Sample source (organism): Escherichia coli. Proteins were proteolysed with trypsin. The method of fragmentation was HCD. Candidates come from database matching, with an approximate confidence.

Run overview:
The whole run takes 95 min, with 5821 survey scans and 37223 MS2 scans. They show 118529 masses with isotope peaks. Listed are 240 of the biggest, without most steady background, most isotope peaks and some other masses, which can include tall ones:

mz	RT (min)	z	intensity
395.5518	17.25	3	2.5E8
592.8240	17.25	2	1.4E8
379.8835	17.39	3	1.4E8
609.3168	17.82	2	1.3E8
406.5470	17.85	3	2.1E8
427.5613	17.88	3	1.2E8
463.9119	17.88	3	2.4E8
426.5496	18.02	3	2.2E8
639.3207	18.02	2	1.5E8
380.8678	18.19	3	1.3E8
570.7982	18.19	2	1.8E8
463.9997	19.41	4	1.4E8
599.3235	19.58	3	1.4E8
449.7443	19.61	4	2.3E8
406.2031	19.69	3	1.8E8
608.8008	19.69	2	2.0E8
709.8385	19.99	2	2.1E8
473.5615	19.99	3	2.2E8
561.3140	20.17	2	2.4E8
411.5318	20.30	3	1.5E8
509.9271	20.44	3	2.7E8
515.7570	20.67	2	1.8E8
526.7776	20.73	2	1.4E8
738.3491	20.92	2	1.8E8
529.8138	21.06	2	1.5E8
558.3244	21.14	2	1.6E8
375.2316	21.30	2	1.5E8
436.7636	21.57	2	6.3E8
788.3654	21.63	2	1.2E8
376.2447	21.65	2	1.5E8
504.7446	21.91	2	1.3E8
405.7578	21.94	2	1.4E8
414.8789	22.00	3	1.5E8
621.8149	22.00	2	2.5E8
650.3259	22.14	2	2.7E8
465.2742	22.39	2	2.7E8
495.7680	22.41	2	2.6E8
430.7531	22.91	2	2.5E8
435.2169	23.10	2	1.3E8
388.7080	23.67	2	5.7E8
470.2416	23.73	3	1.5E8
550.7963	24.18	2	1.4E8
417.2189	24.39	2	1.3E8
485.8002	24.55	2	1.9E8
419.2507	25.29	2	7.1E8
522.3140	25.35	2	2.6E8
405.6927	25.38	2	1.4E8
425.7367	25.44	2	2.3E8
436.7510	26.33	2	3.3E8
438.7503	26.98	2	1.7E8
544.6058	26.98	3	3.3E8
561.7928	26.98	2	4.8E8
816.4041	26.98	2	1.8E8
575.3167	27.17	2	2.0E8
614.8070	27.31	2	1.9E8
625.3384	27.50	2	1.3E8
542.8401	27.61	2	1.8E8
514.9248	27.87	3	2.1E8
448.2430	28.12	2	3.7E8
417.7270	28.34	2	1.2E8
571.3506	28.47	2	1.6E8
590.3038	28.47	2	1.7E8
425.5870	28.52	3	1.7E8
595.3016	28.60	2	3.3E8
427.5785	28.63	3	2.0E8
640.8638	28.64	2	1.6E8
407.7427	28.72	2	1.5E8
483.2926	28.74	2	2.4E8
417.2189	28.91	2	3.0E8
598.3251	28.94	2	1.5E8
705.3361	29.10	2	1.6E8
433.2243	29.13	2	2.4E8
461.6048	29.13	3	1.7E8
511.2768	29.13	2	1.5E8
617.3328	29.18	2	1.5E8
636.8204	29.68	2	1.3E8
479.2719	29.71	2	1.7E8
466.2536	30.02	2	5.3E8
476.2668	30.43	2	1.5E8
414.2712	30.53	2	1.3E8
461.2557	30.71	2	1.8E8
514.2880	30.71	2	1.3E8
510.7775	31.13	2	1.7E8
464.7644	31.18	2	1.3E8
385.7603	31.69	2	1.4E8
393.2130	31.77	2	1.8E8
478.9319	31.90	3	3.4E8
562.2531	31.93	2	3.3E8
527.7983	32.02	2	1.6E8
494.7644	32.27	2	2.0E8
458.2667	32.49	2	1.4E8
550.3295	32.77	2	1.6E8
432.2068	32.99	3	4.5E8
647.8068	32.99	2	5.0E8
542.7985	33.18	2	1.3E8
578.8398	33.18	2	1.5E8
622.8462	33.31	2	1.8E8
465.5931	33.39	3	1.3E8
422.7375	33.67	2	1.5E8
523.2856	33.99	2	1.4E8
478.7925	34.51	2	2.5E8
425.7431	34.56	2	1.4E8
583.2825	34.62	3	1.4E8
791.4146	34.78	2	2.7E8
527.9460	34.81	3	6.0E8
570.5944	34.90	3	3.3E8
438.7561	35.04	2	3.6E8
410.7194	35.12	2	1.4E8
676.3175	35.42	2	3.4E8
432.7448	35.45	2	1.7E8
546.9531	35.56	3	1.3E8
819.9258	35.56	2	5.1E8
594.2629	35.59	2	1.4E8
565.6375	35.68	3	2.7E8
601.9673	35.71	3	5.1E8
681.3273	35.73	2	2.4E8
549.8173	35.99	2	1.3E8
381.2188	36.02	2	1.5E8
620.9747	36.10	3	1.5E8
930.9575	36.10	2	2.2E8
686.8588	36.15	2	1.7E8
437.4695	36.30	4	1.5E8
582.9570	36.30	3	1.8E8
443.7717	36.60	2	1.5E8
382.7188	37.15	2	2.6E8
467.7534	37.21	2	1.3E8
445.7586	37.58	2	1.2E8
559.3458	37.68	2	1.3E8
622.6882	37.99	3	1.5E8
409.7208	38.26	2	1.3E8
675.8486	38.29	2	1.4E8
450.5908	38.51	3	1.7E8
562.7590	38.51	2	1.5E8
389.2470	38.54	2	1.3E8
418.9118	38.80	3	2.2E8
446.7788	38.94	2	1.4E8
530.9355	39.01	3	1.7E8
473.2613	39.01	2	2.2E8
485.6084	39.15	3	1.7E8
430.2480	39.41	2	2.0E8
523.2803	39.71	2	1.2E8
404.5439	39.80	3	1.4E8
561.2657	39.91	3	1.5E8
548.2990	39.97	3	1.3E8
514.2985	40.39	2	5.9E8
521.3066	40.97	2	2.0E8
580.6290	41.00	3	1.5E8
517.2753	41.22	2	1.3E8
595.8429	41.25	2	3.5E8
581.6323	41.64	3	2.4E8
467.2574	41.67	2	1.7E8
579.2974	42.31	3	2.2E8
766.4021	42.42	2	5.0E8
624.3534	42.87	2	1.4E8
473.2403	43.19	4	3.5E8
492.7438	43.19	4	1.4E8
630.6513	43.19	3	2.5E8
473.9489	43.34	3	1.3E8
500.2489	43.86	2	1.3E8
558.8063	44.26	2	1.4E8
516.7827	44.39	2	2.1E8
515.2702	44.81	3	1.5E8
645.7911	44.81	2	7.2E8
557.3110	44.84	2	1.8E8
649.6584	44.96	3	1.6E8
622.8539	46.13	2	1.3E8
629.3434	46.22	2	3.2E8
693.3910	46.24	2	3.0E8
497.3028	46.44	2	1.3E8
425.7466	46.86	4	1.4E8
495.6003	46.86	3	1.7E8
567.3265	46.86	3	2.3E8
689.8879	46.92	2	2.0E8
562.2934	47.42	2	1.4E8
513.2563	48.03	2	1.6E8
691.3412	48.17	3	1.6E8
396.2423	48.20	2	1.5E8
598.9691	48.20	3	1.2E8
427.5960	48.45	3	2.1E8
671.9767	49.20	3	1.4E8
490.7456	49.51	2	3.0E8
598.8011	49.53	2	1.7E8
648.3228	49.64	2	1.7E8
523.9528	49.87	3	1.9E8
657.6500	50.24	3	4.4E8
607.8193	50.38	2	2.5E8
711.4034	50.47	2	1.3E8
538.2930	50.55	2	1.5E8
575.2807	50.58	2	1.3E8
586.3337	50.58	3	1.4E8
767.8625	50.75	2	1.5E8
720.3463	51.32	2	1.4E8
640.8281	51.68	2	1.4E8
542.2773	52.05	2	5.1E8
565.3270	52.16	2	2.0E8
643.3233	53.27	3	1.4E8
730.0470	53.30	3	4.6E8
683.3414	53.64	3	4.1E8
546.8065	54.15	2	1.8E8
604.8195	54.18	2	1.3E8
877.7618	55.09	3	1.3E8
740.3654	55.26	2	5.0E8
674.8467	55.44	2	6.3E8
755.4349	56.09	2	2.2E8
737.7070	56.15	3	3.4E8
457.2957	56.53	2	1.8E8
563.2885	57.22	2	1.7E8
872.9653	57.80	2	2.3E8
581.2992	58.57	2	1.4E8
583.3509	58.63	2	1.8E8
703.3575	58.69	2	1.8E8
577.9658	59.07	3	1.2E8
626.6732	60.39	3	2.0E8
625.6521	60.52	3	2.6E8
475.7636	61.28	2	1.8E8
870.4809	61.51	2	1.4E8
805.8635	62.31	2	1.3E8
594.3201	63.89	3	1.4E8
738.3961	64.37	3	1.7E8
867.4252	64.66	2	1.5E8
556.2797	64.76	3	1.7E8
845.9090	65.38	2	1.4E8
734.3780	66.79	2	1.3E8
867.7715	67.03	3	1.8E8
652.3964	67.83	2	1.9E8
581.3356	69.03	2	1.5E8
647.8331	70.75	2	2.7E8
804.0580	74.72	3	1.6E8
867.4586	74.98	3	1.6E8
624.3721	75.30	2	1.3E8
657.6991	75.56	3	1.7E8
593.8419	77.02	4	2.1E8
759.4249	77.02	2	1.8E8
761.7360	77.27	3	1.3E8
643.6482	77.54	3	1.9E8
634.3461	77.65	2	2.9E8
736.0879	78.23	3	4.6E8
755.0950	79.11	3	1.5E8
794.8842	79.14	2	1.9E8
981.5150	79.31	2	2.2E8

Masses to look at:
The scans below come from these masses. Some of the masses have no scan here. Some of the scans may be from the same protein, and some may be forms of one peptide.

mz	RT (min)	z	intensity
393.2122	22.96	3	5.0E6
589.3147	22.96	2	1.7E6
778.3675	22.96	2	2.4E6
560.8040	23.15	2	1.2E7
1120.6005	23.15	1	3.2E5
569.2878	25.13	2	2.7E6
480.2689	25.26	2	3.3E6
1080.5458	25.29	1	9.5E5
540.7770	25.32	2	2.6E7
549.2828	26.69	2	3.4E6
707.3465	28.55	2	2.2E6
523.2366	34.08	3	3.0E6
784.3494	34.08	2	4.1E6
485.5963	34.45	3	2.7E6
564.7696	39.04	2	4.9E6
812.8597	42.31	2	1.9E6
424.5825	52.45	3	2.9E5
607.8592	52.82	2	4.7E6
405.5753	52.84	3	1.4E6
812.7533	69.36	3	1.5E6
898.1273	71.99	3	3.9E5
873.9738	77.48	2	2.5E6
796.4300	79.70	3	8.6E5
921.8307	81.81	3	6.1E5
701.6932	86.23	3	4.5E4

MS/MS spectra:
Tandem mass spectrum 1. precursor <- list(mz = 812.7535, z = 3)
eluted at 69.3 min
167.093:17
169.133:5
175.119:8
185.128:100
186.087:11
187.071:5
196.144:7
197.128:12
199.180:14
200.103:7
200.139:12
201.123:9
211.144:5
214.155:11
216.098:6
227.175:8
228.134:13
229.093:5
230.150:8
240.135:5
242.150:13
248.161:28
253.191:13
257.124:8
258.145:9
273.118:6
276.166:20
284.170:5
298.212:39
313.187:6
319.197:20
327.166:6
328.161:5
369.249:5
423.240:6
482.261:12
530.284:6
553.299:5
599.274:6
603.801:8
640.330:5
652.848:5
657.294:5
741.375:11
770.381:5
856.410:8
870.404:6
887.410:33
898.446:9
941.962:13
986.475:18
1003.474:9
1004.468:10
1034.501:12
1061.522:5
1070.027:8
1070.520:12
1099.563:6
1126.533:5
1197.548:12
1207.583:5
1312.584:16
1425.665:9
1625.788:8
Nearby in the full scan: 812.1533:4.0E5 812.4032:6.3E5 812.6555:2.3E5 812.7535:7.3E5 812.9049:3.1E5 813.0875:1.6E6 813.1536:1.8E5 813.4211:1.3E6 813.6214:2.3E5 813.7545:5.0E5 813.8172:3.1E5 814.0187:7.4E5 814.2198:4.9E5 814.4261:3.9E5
Fragment annotation:
248.16 y2
319.20 y3
482.26 y4
553.30 y5
640.33 y6
741.38 y7
856.41 y8
1003.47 y9
1197.55 y10
599.27 y10^2
1312.58 y11
1425.67 y12
1625.79 y14
898.45 y16^2
941.96 y17^2
1034.50 y19^2
1070.03 y20^2
185.13 b2
298.21 b3
369.25 b4
230.15 y2-18
186.09 internal GQ
199.18 internal LL-28
201.12 internal IS
216.10 internal QS
227.18 internal LL
240.14 internal SGI-18
242.15 internal LAG
257.12 internal AGQ
258.15 internal SGI
273.12 internal GQS
1070.52 y20^2+i
Plausible peptides:
1) ALLAGQSGISLIDH[Carbamidomethyl]FDTSAYATK	probable
Source protein: 3-oxoacyl-[acyl-carrier-protein] synthase 2 (fabF, P0AAI7)

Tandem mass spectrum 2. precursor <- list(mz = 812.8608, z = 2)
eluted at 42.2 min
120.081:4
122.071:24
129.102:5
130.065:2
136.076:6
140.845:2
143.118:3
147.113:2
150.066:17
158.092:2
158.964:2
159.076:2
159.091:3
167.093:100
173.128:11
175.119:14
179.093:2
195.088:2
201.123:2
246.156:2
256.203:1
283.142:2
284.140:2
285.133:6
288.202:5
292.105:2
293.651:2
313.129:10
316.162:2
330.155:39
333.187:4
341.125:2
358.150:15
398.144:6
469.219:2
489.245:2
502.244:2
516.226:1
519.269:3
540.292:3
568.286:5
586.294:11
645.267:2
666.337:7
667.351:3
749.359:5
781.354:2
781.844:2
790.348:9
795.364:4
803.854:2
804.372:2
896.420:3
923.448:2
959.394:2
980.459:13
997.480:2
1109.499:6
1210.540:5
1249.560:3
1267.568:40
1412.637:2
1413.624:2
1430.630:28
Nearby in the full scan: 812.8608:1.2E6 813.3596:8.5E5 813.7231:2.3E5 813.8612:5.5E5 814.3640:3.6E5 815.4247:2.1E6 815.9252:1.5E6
Fragment annotation:
175.12 y1
246.16 y2
333.19 y3
519.27 y4
666.34 y5
795.36 y6
923.45 y7
980.46 y8
1109.50 y9
1210.54 y10
1267.57 y11
1430.63 y12
358.15 b2
516.23 b4
645.27 b5
959.39 b8
158.09 y1-17
316.16 y3-17
502.24 y4-17
1249.56 y11-18
1412.64 y12-18
1413.62 y12-17
167.09 a1
330.16 a2
803.85 precursor-18^2
159.08 internal GT
120.08 immonium F
136.08 immonium Y
159.09 immonium W
Plausible peptides:
1) H[Carbamidomethyl]YGTEGQEFWSAR	uncertain
2) [Carbamidomethyl]-HYGTEGQEFWSAR	uncertain
Source protein: DNA-damage-inducible protein (dinD, A0A0H3JHP8)

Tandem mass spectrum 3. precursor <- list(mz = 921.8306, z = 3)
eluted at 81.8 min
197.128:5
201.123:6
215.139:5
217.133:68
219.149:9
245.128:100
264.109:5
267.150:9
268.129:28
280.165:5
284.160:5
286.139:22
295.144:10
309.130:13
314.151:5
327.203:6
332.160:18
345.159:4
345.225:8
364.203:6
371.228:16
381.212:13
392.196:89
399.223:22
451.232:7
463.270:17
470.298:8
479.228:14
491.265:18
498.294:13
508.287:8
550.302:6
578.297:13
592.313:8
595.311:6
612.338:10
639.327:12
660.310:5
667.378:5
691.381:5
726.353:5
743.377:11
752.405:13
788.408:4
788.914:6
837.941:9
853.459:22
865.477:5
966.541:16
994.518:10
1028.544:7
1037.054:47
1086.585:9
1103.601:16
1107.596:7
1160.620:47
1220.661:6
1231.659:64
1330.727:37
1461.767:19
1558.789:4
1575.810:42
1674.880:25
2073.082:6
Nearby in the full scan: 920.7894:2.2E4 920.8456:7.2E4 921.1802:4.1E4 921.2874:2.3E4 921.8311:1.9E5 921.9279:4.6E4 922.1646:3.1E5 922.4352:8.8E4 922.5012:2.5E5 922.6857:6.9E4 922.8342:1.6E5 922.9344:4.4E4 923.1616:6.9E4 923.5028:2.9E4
Fragment annotation:
345.23 y3
508.29 y4
639.33 y5
752.41 y6
853.46 y7
966.54 y8
1103.60 y9
1160.62 y10
1231.66 y11
1330.73 y12
1461.77 y13
1575.81 y14
788.41 y14^2
1674.88 y15
837.94 y15^2
2073.08 y19
1037.05 y19^2
1086.59 y20^2
201.12 b2
592.31 b5
691.38 b6
491.27 y4-17
1558.79 y14-17
1028.54 y19-17^2
280.17 b3-18
197.13 internal VP
215.14 internal TI
217.13 internal PF-28
245.13 internal PF
267.15 internal FF-28
268.13 internal PST-18
284.16 internal VPS
286.14 internal PST
295.14 internal FF
314.15 internal SPF-18
327.20 internal IVN
332.16 internal SPF
345.16 internal VNM
392.20 internal PFF
399.22 internal PSTI
479.23 internal SPFF
498.29 internal PSTIV
612.34 internal PSTIVN
788.91 y14^2+i
Plausible peptides:
1) ISPFFVPSTIVNMVAGHLTIMYGLR	secure
Source protein: 3-oxoacyl-[acyl-carrier-protein] synthase 2 (fabF, P0AAI7)

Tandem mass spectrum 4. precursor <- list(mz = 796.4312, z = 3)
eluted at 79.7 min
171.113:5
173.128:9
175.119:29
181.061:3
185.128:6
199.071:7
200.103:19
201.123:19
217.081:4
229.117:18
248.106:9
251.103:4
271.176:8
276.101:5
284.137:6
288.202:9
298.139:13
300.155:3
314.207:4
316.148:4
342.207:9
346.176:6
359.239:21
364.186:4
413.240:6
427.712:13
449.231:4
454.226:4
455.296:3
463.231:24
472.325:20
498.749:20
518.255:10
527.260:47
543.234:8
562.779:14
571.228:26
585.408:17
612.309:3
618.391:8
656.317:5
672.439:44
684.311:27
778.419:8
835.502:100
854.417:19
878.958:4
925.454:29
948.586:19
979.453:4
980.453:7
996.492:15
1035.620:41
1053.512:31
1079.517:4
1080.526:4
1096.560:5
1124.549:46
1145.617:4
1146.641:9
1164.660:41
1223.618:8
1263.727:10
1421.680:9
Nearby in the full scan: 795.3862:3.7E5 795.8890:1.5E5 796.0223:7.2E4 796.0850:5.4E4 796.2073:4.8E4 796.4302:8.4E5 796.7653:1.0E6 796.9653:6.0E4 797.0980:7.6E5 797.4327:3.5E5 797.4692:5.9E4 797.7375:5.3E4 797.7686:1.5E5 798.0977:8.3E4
Fragment annotation:
175.12 y1
288.20 y2
359.24 y3
472.33 y4
585.41 y5
672.44 y6
835.50 y7
948.59 y8
1035.62 y9
1164.66 y10
1263.73 y11
276.10 b2
571.23 b5
684.31 b6
854.42 b8
427.71 b8^2
925.45 b9
463.23 b9^2
996.49 b10
498.75 b10^2
1053.51 b11
527.26 b11^2
1124.55 b12
562.78 b12^2
1223.62 b13
612.31 b13^2
271.18 y2-17
455.30 y4-17
1146.64 y10-18
454.23 b9-18^2
518.26 b11-18^2
1421.68 b15-18
248.11 a2
543.23 a5
656.32 a6
1096.56 a12
171.11 internal LG
173.13 internal SI-28
185.13 internal LA
199.07 internal ES-18
200.10 internal GAA
201.12 internal SI
217.08 internal ES
229.12 internal VE
251.10 internal YS
298.14 internal VES-18
300.16 internal AVE
314.21 internal SIL
316.15 internal VES
346.18 internal SIY-18
364.19 internal SIY
Plausible peptides:
1) [Carbamidomethyl]-SMTGHLLGAAGAVESIYSILALR	uncertain
2) SM[Carbamidomethyl]TGHLLGAAGAVESIYSILALR	outside chance
Source protein: 3-oxoacyl-[acyl-carrier-protein] synthase 2 (fabF, P0AAI7), if the peptide is right

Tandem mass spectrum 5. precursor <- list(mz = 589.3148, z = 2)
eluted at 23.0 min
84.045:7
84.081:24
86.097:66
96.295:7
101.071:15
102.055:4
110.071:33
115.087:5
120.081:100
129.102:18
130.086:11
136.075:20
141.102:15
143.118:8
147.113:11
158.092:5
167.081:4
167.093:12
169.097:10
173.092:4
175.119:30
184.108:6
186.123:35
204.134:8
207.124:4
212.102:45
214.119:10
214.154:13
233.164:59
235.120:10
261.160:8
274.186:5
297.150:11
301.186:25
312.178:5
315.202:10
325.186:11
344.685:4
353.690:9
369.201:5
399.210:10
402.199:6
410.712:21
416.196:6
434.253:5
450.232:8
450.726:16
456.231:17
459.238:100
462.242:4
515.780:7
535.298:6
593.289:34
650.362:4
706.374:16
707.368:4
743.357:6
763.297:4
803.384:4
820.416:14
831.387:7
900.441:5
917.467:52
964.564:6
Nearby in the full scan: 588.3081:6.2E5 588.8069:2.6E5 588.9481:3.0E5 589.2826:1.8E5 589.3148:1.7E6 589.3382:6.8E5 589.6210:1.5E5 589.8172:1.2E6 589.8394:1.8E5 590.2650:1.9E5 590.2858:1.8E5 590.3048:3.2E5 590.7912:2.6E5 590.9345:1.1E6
Fragment annotation:
175.12 y1
369.20 y2
456.23 y3
593.29 y4
297.15 y4^2
706.37 y5
353.69 y5^2
820.42 y6
410.71 y6^2
917.47 y7
459.24 y7^2
515.78 y8^2
261.16 b2
158.09 y1-17
344.69 y5-18^2
803.38 y6-17
402.20 y6-17^2
900.44 y7-17
450.23 y7-18^2
450.73 y7-17^2
233.16 a2
184.11 internal PN-28
212.10 internal PN
325.19 internal LPN
462.24 internal PNLH
743.36 internal PNLHSH[Carbamidomethyl]
86.10 immonium L/I
110.07 immonium H
120.08 immonium F
Plausible peptides:
1) FLPNLHSH[Carbamidomethyl]R	uncertain
2) FLPNLH[Carbamidomethyl]SHR	outside chance
Source protein: Large ribosomal subunit protein bL28 (rpmB, P0A7M4), if the peptide is right

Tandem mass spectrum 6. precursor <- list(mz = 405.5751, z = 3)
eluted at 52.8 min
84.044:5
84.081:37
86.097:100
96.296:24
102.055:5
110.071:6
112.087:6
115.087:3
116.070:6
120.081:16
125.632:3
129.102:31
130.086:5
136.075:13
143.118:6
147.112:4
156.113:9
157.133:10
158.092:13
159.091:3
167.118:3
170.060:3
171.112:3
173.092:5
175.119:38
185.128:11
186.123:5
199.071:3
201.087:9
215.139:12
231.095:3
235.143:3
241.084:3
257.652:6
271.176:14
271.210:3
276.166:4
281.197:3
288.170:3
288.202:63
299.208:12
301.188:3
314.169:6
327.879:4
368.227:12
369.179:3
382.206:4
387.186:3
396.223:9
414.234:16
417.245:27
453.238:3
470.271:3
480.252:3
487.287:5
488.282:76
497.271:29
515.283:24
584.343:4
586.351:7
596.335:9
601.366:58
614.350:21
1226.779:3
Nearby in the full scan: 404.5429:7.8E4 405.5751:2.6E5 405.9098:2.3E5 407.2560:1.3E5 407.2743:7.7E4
Fragment annotation:
175.12 y1
288.20 y2
417.25 y3
488.28 y4
601.37 y5
301.19 y5^2
186.12 b2
299.21 b3
414.23 b4
515.28 b5
614.35 b6
158.09 y1-17
271.18 y2-17
470.27 y4-18
584.34 y5-17
281.20 b3-18
396.22 b4-18
497.27 b5-18
596.34 b6-18
271.21 a3
487.29 a5
586.35 a6
143.12 internal GI-28
157.13 internal LA-28
171.11 internal GI
173.09 internal AE-28
185.13 internal LA
201.09 internal AE
314.17 internal LAE
387.19 internal GIDT
84.04 immonium E-18
84.08 immonium K-17
86.10 immonium L/I
102.06 immonium E
112.09 immonium R-17
Plausible peptides:
1) KGIDTVLAELR	secure
Source protein: Large ribosomal subunit protein bL28 (rpmB, P0A7M4)

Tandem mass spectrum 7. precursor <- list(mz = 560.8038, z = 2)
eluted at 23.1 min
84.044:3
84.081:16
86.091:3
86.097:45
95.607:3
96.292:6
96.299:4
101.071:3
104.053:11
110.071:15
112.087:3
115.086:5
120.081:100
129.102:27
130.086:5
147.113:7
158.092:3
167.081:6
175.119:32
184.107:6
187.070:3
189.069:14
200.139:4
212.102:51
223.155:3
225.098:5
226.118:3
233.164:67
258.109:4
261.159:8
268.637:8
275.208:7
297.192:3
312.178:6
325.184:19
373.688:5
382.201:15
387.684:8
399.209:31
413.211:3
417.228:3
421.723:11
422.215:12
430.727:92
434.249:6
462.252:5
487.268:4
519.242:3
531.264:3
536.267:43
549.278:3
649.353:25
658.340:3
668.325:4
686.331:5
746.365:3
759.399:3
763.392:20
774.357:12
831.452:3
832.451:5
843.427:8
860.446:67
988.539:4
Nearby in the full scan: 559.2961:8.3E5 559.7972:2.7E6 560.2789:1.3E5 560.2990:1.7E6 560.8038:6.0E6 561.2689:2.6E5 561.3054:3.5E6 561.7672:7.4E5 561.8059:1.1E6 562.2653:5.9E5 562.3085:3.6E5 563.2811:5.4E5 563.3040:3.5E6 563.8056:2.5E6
Fragment annotation:
175.12 y1
312.18 y2
399.21 y3
536.27 y4
268.64 y4^2
649.35 y5
763.39 y6
382.20 y6^2
860.45 y7
430.73 y7^2
487.27 y8^2
261.16 b2
158.09 y1-17
519.24 y4-17
746.37 y6-17
373.69 y6-17^2
843.43 y7-17
421.72 y7-18^2
422.22 y7-17^2
233.16 a2
184.11 internal PN-28
212.10 internal PN
225.10 internal HS
325.18 internal LPN
549.28 internal PNLHS
686.33 internal PNLHSH
86.10 immonium L/I
110.07 immonium H
112.09 immonium R-17
120.08 immonium F
Plausible peptides:
1) FLPNLHSHR	secure
Source protein: Large ribosomal subunit protein bL28 (rpmB, P0A7M4)

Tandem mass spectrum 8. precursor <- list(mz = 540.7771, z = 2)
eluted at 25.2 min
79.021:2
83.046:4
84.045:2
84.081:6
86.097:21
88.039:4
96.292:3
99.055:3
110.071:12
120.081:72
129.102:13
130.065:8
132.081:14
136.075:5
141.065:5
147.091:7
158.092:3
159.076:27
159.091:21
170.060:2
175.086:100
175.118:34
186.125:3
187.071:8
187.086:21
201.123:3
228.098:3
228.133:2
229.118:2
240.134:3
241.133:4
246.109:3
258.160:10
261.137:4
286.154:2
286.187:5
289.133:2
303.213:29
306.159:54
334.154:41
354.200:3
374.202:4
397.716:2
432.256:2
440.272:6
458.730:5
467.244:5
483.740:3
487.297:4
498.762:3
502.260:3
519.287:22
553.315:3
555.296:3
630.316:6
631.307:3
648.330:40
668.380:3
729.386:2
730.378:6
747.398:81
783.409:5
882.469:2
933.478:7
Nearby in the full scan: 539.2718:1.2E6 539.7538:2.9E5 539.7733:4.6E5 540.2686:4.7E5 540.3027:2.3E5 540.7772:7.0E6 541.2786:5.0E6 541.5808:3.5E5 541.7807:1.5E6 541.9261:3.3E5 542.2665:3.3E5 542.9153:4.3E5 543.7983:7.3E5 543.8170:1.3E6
Fragment annotation:
175.12 y1
303.21 y2
432.26 y3
519.29 y4
648.33 y5
747.40 y6
374.20 y6^2
933.48 y7
467.24 y7^2
334.15 b2
158.09 y1-17
286.19 y2-17
502.26 y4-17
630.32 y5-18
631.31 y5-17
729.39 y6-18
730.38 y6-17
458.73 y7-17^2
306.16 a2
201.12 internal VE-28
229.12 internal VE
258.16 internal WV-28
286.15 internal WV
84.05 immonium E-18
84.08 immonium K-17
120.08 immonium F
159.09 immonium W
Plausible peptides:
1) FWVESEKR	secure
Source protein: Large ribosomal subunit protein bL28 (rpmB, P0A7M4)

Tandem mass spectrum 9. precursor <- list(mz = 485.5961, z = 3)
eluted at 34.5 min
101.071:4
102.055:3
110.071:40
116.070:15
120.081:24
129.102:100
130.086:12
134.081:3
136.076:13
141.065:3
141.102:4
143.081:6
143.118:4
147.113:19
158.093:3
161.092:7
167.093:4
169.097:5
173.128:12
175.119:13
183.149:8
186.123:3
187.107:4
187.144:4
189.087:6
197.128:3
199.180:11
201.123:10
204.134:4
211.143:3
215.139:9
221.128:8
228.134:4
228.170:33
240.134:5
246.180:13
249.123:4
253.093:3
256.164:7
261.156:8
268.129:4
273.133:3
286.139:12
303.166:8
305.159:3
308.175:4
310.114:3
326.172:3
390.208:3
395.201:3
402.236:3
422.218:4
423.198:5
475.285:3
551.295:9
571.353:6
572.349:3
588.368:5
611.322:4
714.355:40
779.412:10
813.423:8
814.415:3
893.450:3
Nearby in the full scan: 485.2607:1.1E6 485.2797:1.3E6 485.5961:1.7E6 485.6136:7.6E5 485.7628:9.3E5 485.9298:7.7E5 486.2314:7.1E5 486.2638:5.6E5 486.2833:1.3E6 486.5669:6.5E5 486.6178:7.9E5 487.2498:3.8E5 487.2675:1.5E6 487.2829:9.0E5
Fragment annotation:
147.11 y1
611.32 y5
779.41 y7
390.21 y7^2
893.45 y8
201.12 b2
129.10 y1-18
130.09 y1-17
173.13 a2
101.07 immonium Q
110.07 immonium H
120.08 immonium F
Plausible peptides:
1) LSLTFNPAHAQQK	probable
Source protein: Protein YnjB (ynjB, P76223)

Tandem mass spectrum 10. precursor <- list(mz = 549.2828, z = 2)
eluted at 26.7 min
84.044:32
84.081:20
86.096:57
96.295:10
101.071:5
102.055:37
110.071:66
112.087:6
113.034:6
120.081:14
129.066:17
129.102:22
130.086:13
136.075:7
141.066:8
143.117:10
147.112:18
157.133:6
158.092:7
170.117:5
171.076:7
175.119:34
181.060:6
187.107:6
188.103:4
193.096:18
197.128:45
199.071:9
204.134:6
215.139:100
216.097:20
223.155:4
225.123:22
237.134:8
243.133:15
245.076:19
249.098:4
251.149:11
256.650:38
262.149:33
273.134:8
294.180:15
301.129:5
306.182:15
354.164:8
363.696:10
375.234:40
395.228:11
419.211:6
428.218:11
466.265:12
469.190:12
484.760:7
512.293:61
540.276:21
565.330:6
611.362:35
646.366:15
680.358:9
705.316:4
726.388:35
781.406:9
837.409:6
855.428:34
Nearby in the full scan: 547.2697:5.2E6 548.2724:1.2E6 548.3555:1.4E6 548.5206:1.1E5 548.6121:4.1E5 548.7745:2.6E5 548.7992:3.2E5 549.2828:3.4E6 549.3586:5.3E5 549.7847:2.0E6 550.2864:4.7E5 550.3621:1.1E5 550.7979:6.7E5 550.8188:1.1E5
Fragment annotation:
175.12 y1
262.15 y2
375.23 y3
512.29 y4
256.65 y4^2
611.36 y5
306.18 y5^2
726.39 y6
363.70 y6^2
855.43 y7
428.22 y7^2
484.76 y8^2
243.13 b2
158.09 y1-17
419.21 y7-18^2
225.12 b2-18
354.16 b3-18
469.19 b4-18
705.32 b6-18
102.06 a1
215.14 a2
540.28 precursor-18^2
223.16 internal HL-28
237.13 internal VH
245.08 internal ED
251.15 internal HL
84.04 immonium E-18
86.10 immonium L/I
110.07 immonium H
112.09 immonium R-17
Plausible peptides:
1) ELEDVHLSR	secure
Source protein: DNA-damage-inducible protein (dinD, A0A0H3JHP8)

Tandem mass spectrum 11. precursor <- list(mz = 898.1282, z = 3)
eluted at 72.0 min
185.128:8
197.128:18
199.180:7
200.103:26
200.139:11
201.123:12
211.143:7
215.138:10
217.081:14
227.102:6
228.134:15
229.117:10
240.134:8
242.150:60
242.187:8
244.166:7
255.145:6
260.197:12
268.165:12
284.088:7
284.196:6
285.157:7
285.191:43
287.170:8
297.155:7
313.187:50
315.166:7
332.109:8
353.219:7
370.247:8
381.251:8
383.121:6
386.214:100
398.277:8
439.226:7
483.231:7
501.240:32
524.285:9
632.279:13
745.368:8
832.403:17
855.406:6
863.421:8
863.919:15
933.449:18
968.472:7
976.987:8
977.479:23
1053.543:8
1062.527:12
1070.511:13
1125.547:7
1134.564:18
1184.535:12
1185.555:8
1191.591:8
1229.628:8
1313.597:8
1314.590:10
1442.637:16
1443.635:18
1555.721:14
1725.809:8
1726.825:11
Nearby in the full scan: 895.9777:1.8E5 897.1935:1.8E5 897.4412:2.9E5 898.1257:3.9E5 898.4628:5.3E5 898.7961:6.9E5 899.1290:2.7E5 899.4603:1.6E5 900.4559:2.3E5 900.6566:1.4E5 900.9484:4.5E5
Fragment annotation:
386.21 y4
501.24 y5
632.28 y6
745.37 y7
832.40 y8
933.45 y9
1070.51 y10
1184.54 y11
1313.60 y12
1442.64 y13
1555.72 y14
1725.81 y16
863.42 y16^2
976.99 y19^2
242.15 b3
313.19 b4
255.15 y2-17
968.47 y19-17^2
1125.55 y23-17^2
285.19 a4
185.13 internal AI
200.10 internal GAA
201.12 internal SL
228.13 internal GIG
284.20 internal LGL
285.16 internal GIGG
315.17 internal IGSG
863.92 y16^2+i
1314.59 y12+i
1443.64 y13+i
1726.83 y16+i
Plausible peptides:
1) IGAAIGSGIGGLGLIEENHTSLMN[Deamidated]GGPR	secure
Source protein: 3-oxoacyl-[acyl-carrier-protein] synthase 2 (fabF, P0AAI7)

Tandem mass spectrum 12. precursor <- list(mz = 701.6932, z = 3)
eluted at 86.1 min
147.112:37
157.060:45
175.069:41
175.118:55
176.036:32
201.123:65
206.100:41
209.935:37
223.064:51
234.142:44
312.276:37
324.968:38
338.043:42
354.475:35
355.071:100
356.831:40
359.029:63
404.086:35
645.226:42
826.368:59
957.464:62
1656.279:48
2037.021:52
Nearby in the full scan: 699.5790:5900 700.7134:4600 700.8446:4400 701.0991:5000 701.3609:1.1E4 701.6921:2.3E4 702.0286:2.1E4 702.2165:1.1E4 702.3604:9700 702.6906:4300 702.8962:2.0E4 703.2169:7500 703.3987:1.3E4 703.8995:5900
Fragment annotation: none
Plausible peptides: no reliable match

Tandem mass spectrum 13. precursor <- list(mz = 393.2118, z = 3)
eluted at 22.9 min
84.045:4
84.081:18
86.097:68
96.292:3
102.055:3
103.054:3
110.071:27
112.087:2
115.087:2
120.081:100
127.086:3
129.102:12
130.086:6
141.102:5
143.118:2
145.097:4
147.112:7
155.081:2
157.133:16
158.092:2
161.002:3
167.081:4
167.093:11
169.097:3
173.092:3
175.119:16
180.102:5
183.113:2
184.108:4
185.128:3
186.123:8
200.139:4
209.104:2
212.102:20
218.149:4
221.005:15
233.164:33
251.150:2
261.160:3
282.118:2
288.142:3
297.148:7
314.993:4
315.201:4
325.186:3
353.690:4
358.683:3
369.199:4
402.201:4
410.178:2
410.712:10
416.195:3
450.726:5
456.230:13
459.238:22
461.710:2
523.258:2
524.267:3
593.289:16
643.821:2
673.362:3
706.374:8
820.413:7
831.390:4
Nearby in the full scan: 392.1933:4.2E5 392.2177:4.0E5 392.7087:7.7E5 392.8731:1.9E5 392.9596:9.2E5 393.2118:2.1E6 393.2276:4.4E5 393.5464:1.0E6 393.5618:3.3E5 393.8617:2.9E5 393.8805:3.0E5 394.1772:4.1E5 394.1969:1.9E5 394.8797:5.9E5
Against scan 7, the neutral mass is about 57.02 Da heavier. Recurring here: that scan's b2 and y1. Shifted by that mass, divided by the ion's charge: scan 7's y2 to 369.20, y3 to 456.23, y4 to 593.29, y4^2 to 297.15, y5 to 706.37.
Fragment annotation:
175.12 y1
369.20 y2
456.23 y3
593.29 y4
297.15 y4^2
706.37 y5
353.69 y5^2
820.41 y6
410.71 y6^2
459.24 y7^2
261.16 b2
158.09 y1-17
288.14 y4-18^2
402.20 y6-17^2
450.73 y7-17^2
233.16 a2
184.11 internal PN-28
212.10 internal PN
251.15 internal LH
282.12 internal SH[Carbamidomethyl]
325.19 internal LPN
86.10 immonium L/I
110.07 immonium H
112.09 immonium R-17
120.08 immonium F
Plausible peptides:
1) FLPNLHSH[Carbamidomethyl]R	probable
Source protein: Large ribosomal subunit protein bL28 (rpmB, P0A7M4)

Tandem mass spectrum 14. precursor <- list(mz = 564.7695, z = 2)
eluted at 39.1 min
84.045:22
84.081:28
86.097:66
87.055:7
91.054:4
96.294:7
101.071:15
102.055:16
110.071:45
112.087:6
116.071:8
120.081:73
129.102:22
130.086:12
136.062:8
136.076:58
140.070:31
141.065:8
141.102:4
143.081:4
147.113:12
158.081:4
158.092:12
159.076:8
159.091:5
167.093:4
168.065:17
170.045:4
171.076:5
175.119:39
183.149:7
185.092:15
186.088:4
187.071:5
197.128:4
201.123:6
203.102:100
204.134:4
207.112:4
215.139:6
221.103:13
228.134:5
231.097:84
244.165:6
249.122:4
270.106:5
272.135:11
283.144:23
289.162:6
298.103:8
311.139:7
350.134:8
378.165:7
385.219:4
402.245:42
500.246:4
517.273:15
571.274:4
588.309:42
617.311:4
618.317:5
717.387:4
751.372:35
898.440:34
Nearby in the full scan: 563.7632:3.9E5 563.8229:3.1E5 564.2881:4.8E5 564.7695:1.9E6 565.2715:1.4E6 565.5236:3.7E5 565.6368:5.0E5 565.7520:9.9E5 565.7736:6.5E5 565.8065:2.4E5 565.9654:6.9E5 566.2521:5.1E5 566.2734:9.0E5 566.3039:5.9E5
Fragment annotation:
175.12 y1
289.16 y2
402.25 y3
517.27 y4
588.31 y5
751.37 y6
898.44 y7
231.10 b2
378.17 b3
158.09 y1-17
272.14 y2-17
385.22 y3-17
500.25 y4-17
203.10 a2
159.08 internal AD-28
187.07 internal AD
228.13 internal LN
283.14 internal FY-28
311.14 internal FY
350.13 internal YAD
84.05 immonium E-18
86.10 immonium L/I
87.06 immonium N
102.06 immonium E
112.09 immonium R-17
120.08 immonium F
136.08 immonium Y
Plausible peptides:
1) TEFYADLNR	secure
Source protein: Free methionine-R-sulfoxide reductase (msrC, P76270)

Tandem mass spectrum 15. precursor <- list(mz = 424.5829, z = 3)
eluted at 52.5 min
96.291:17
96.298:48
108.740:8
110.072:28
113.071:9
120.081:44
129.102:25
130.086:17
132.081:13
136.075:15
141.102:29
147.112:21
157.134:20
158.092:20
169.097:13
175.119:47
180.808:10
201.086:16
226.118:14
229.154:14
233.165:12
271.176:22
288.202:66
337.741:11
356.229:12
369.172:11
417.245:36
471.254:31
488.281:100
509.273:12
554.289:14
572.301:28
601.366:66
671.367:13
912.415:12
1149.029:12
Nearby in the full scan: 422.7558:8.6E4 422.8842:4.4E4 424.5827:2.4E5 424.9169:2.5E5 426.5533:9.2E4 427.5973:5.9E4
Against scan 6, this peptide measures about 57.02 Da heavier. The peaks in common include scan 6's y1, y2, y3, y4 and y5. Moved by the same mass: scan 6's b3 to 356.23, b4 to 471.25, b5 to 572.30, b6 to 671.37.
Fragment annotation:
175.12 y1
288.20 y2
417.25 y3
488.28 y4
601.37 y5
356.23 b3
471.25 b4
572.30 b5
671.37 b6
158.09 y1-17
271.18 y2-17
226.12 b2-17
113.07 b2-18^2
554.29 b5-18
201.09 internal AE
Plausible peptides:
1) [Carbamidomethyl]-KGIDTVLAELR	favoured
Source protein: Large ribosomal subunit protein bL28 (rpmB, P0A7M4), if the peptide is right

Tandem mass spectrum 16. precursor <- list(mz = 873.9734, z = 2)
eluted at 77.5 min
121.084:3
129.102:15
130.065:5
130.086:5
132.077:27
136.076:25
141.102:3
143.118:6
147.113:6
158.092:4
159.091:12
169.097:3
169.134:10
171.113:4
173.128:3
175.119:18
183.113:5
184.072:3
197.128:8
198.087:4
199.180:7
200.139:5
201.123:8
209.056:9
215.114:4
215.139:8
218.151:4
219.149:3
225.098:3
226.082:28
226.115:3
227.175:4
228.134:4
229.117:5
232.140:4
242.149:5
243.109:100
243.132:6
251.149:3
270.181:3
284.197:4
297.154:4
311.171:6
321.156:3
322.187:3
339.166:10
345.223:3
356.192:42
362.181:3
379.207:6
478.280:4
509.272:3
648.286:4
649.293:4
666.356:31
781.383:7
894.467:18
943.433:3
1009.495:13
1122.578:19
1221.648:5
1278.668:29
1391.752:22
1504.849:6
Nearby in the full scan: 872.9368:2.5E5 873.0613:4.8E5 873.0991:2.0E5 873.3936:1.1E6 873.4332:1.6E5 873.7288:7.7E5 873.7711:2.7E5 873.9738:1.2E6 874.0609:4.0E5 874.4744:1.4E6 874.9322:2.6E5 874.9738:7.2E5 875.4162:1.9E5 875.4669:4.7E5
Fragment annotation:
175.12 y1
232.14 y2
379.21 y3
478.28 y4
666.36 y6
781.38 y7
894.47 y8
1009.50 y9
1122.58 y10
1221.65 y11
1278.67 y12
1391.75 y13
1504.85 y14
243.11 b2
356.19 b3
158.09 y1-17
362.18 y3-17
225.10 b2-18
226.08 b2-17
339.17 b3-17
509.27 b5-17
215.11 a2
143.12 internal IG-28
171.11 internal IG
173.13 internal TV-28
183.11 internal TV-18
199.18 internal II-28
201.12 internal TV
227.18 internal II
229.12 internal LD
242.15 internal QI
270.18 internal IGV
284.20 internal IIG
Plausible peptides:
1) NQIIGVLDIDSTVFGR	secure
Source protein: Free methionine-R-sulfoxide reductase (msrC, P76270)

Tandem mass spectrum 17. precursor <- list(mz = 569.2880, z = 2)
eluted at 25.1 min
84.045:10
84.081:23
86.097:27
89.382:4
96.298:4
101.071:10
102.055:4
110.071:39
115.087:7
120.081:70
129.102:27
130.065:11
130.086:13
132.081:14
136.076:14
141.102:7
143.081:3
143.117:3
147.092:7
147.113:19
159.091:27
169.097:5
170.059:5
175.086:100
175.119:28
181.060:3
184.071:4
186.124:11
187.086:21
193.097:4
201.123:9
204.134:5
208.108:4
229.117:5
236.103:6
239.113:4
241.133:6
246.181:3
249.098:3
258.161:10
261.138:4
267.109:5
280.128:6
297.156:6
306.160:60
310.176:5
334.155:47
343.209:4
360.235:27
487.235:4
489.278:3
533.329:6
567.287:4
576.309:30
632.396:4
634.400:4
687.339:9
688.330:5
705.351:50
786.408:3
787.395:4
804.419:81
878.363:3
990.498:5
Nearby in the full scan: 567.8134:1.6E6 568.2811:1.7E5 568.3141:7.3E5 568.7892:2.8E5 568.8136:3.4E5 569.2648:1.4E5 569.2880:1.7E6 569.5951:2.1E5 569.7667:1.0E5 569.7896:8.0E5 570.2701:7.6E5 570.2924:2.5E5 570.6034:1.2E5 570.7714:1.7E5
Against scan 8, the neutral mass is about 57.02 Da heavier. Recurring here: scan 8's b2 and y1. Moved by the same mass: scan 8's y2 to 360.24, y3 to 489.28, y4 to 576.31, y5 to 705.35, y6 to 804.42.
Fragment annotation:
175.12 y1
360.24 y2
489.28 y3
576.31 y4
705.35 y5
804.42 y6
990.50 y7
334.16 b2
343.21 y2-17
687.34 y5-18
688.33 y5-17
786.41 y6-18
787.40 y6-17
487.24 y7-17^2
306.16 a2
201.12 internal VE-28
229.12 internal VE
84.05 immonium E-18
102.06 immonium E
120.08 immonium F
159.09 immonium W
Plausible peptides:
1) FWVESEK[Carbamidomethyl]R	favoured
Source protein: Large ribosomal subunit protein bL28 (rpmB, P0A7M4), if the peptide is right

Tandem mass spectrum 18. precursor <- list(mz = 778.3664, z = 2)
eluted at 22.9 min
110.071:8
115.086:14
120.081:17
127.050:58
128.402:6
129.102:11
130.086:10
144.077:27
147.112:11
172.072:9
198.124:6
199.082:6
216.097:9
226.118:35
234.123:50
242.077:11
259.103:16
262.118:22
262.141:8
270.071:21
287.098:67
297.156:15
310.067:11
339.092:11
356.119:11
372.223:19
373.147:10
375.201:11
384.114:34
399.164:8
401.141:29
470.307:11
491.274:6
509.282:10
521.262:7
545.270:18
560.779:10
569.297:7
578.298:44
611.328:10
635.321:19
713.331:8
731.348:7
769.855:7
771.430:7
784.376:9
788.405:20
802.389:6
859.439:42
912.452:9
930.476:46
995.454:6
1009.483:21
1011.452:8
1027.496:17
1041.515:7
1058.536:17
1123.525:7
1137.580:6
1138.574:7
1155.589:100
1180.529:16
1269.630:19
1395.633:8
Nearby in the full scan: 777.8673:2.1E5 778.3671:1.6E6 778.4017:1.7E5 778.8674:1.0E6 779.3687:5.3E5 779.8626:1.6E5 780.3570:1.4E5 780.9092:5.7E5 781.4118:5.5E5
Fragment annotation:
147.11 y1
262.14 y2
545.27 y4
788.41 y6
859.44 y7
930.48 y8
1058.54 y9
1155.59 y10
578.30 y10^2
1269.63 y11
635.32 y11^2
172.07 b1
287.10 b2
401.14 b3
1011.45 b9
129.10 y1-18
130.09 y1-17
1041.52 y9-17
521.26 y9-17^2
1137.58 y10-18
569.30 y10-18^2
270.07 b2-17
384.11 b3-17
144.08 a1
259.10 a2
373.15 a3
769.86 precursor-17^2
198.12 internal PQ-28
226.12 internal PQ
297.16 internal PQA
399.16 internal PWD
611.33 internal PQAASR
1138.57 y10-18+i
Plausible peptides:
1) [Carbamidomethyl]-NDNPQAASRPWDK	probable
Source protein: 3-oxoacyl-[acyl-carrier-protein] synthase 2 (fabF, P0AAI7)

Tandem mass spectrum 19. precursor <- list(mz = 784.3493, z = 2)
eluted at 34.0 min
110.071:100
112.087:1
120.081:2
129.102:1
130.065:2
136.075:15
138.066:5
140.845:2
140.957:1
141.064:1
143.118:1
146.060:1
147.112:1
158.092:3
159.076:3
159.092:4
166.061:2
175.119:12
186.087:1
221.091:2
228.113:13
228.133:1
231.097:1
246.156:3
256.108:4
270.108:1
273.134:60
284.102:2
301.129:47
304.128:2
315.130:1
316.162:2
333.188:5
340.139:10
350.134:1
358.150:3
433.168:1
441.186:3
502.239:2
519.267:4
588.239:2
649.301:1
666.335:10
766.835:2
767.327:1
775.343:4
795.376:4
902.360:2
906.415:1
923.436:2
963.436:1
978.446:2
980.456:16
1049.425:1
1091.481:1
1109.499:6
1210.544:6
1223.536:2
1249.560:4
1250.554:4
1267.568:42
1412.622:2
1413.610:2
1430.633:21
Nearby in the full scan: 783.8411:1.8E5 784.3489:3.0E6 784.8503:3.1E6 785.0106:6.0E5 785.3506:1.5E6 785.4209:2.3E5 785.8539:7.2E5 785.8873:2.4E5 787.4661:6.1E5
Fragment annotation:
175.12 y1
246.16 y2
333.19 y3
519.27 y4
666.34 y5
795.38 y6
923.44 y7
980.46 y8
1109.50 y9
1210.54 y10
1267.57 y11
1430.63 y12
301.13 b2
358.15 b3
588.24 b5
902.36 b8
1049.43 b9
158.09 y1-17
316.16 y3-17
502.24 y4-17
906.42 y7-17
963.44 y8-17
1091.48 y9-18
1249.56 y11-18
1412.62 y12-18
1413.61 y12-17
340.14 b3-18
441.19 b4-18
273.13 a2
775.34 precursor-18^2
141.06 internal GT-18
159.08 internal GT
186.09 internal GQ
221.09 internal YG
231.10 internal TE
315.13 internal EGQ
110.07 immonium H
112.09 immonium R-17
120.08 immonium F
136.08 immonium Y
159.09 immonium W
1250.55 y11-18+i
Plausible peptides:
1) HYGTEGQEFWSAR	secure
Source protein: DNA-damage-inducible protein (dinD, A0A0H3JHP8)

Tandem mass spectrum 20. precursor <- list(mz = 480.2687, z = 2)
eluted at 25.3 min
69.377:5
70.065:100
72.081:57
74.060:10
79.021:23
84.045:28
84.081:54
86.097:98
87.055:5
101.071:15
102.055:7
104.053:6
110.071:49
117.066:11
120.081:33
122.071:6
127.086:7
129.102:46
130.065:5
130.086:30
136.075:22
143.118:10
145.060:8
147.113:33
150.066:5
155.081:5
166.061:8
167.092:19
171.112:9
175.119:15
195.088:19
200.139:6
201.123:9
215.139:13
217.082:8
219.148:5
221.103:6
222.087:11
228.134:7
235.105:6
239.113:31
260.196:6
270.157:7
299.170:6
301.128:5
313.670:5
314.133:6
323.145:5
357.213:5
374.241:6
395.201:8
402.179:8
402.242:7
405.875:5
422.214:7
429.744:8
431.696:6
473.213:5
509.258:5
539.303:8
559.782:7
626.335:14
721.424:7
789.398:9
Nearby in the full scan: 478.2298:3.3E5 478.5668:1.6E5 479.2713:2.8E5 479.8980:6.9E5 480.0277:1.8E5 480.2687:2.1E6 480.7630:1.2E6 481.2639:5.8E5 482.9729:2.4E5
Fragment annotation:
147.11 y1
260.20 y2
374.24 y3
721.42 y6
429.74 y7^2
239.11 b2
402.18 b3
473.21 b4
129.10 y1-18
130.09 y1-17
357.21 y3-17
221.10 b2-18
74.06 a1
299.17 internal AIN
84.08 immonium K-17
86.10 immonium L/I
87.06 immonium N
110.07 immonium H
136.08 immonium Y
Plausible peptides:
1) THYAINLK	secure
Source protein: Protein YnjB (ynjB, P76223)

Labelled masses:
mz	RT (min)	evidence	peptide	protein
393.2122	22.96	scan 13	FLPNLHSH[Carbamidomethyl]R	rpmB
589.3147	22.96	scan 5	FLPNLHSH[Carbamidomethyl]R (only a guess)	rpmB, if the peptide is right
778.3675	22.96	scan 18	[Carbamidomethyl]-NDNPQAASRPWDK	fabF
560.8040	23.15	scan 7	FLPNLHSHR	rpmB
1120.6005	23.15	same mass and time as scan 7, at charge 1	FLPNLHSHR	rpmB
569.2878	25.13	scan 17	FWVESEK[Carbamidomethyl]R (uncertain)	rpmB, if the peptide is right
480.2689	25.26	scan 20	THYAINLK	ynjB
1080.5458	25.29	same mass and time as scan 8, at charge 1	FWVESEKR	rpmB
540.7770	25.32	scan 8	FWVESEKR	rpmB
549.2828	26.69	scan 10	ELEDVHLSR	dinD
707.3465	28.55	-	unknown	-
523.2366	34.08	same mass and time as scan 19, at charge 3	HYGTEGQEFWSAR	dinD
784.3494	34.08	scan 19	HYGTEGQEFWSAR	dinD
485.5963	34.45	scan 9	LSLTFNPAHAQQK	ynjB
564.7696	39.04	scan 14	TEFYADLNR	msrC
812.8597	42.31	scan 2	H[Carbamidomethyl]YGTEGQEFWSAR (site uncertain)	dinD
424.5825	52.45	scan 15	[Carbamidomethyl]-KGIDTVLAELR (uncertain)	rpmB, if the peptide is right
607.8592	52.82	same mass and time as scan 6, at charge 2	KGIDTVLAELR	rpmB
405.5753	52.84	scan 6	KGIDTVLAELR	rpmB
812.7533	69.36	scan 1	ALLAGQSGISLIDH[Carbamidomethyl]FDTSAYATK	fabF
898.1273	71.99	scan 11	IGAAIGSGIGGLGLIEENHTSLMN[Deamidated]GGPR	fabF
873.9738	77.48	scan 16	NQIIGVLDIDSTVFGR	msrC
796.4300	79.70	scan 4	[Carbamidomethyl]-SMTGHLLGAAGAVESIYSILALR (uncertain)	fabF, if the peptide is right
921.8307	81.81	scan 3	ISPFFVPSTIVNMVAGHLTIMYGLR	fabF
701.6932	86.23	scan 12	unknown	-

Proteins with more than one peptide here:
- Scans 1, 3, 11 and 18: 4 peptides of 3-oxoacyl-[acyl-carrier-protein] synthase 2 (fabF, P0AAI7). These scans cover residues 27-49, 101-128, 130-154 and 213-225 of its 413 residues. Scan 4 may belong here too.
- Scans 2, 10 and 19: 2 peptides of DNA-damage-inducible protein (dinD, A0A0H3JHP8). These scans cover residues 17-29 and 81-89 of its 278 residues.
- Scans 6, 7, 8 and 13: 3 peptides of Large ribosomal subunit protein bL28 (rpmB, P0A7M4). These scans cover residues 29-45 and 62-72 of its 78 residues. Scans 5, 15 and 17 may belong here too.
- Scans 9 and 20: 2 peptides of Protein YnjB (ynjB, P76223). These scans cover residues 59-66 and 263-275 of its 388 residues.
- Scans 14 and 16: 2 peptides of Free methionine-R-sulfoxide reductase (msrC, P76270). These scans cover residues 4-12 and 116-131 of its 165 residues.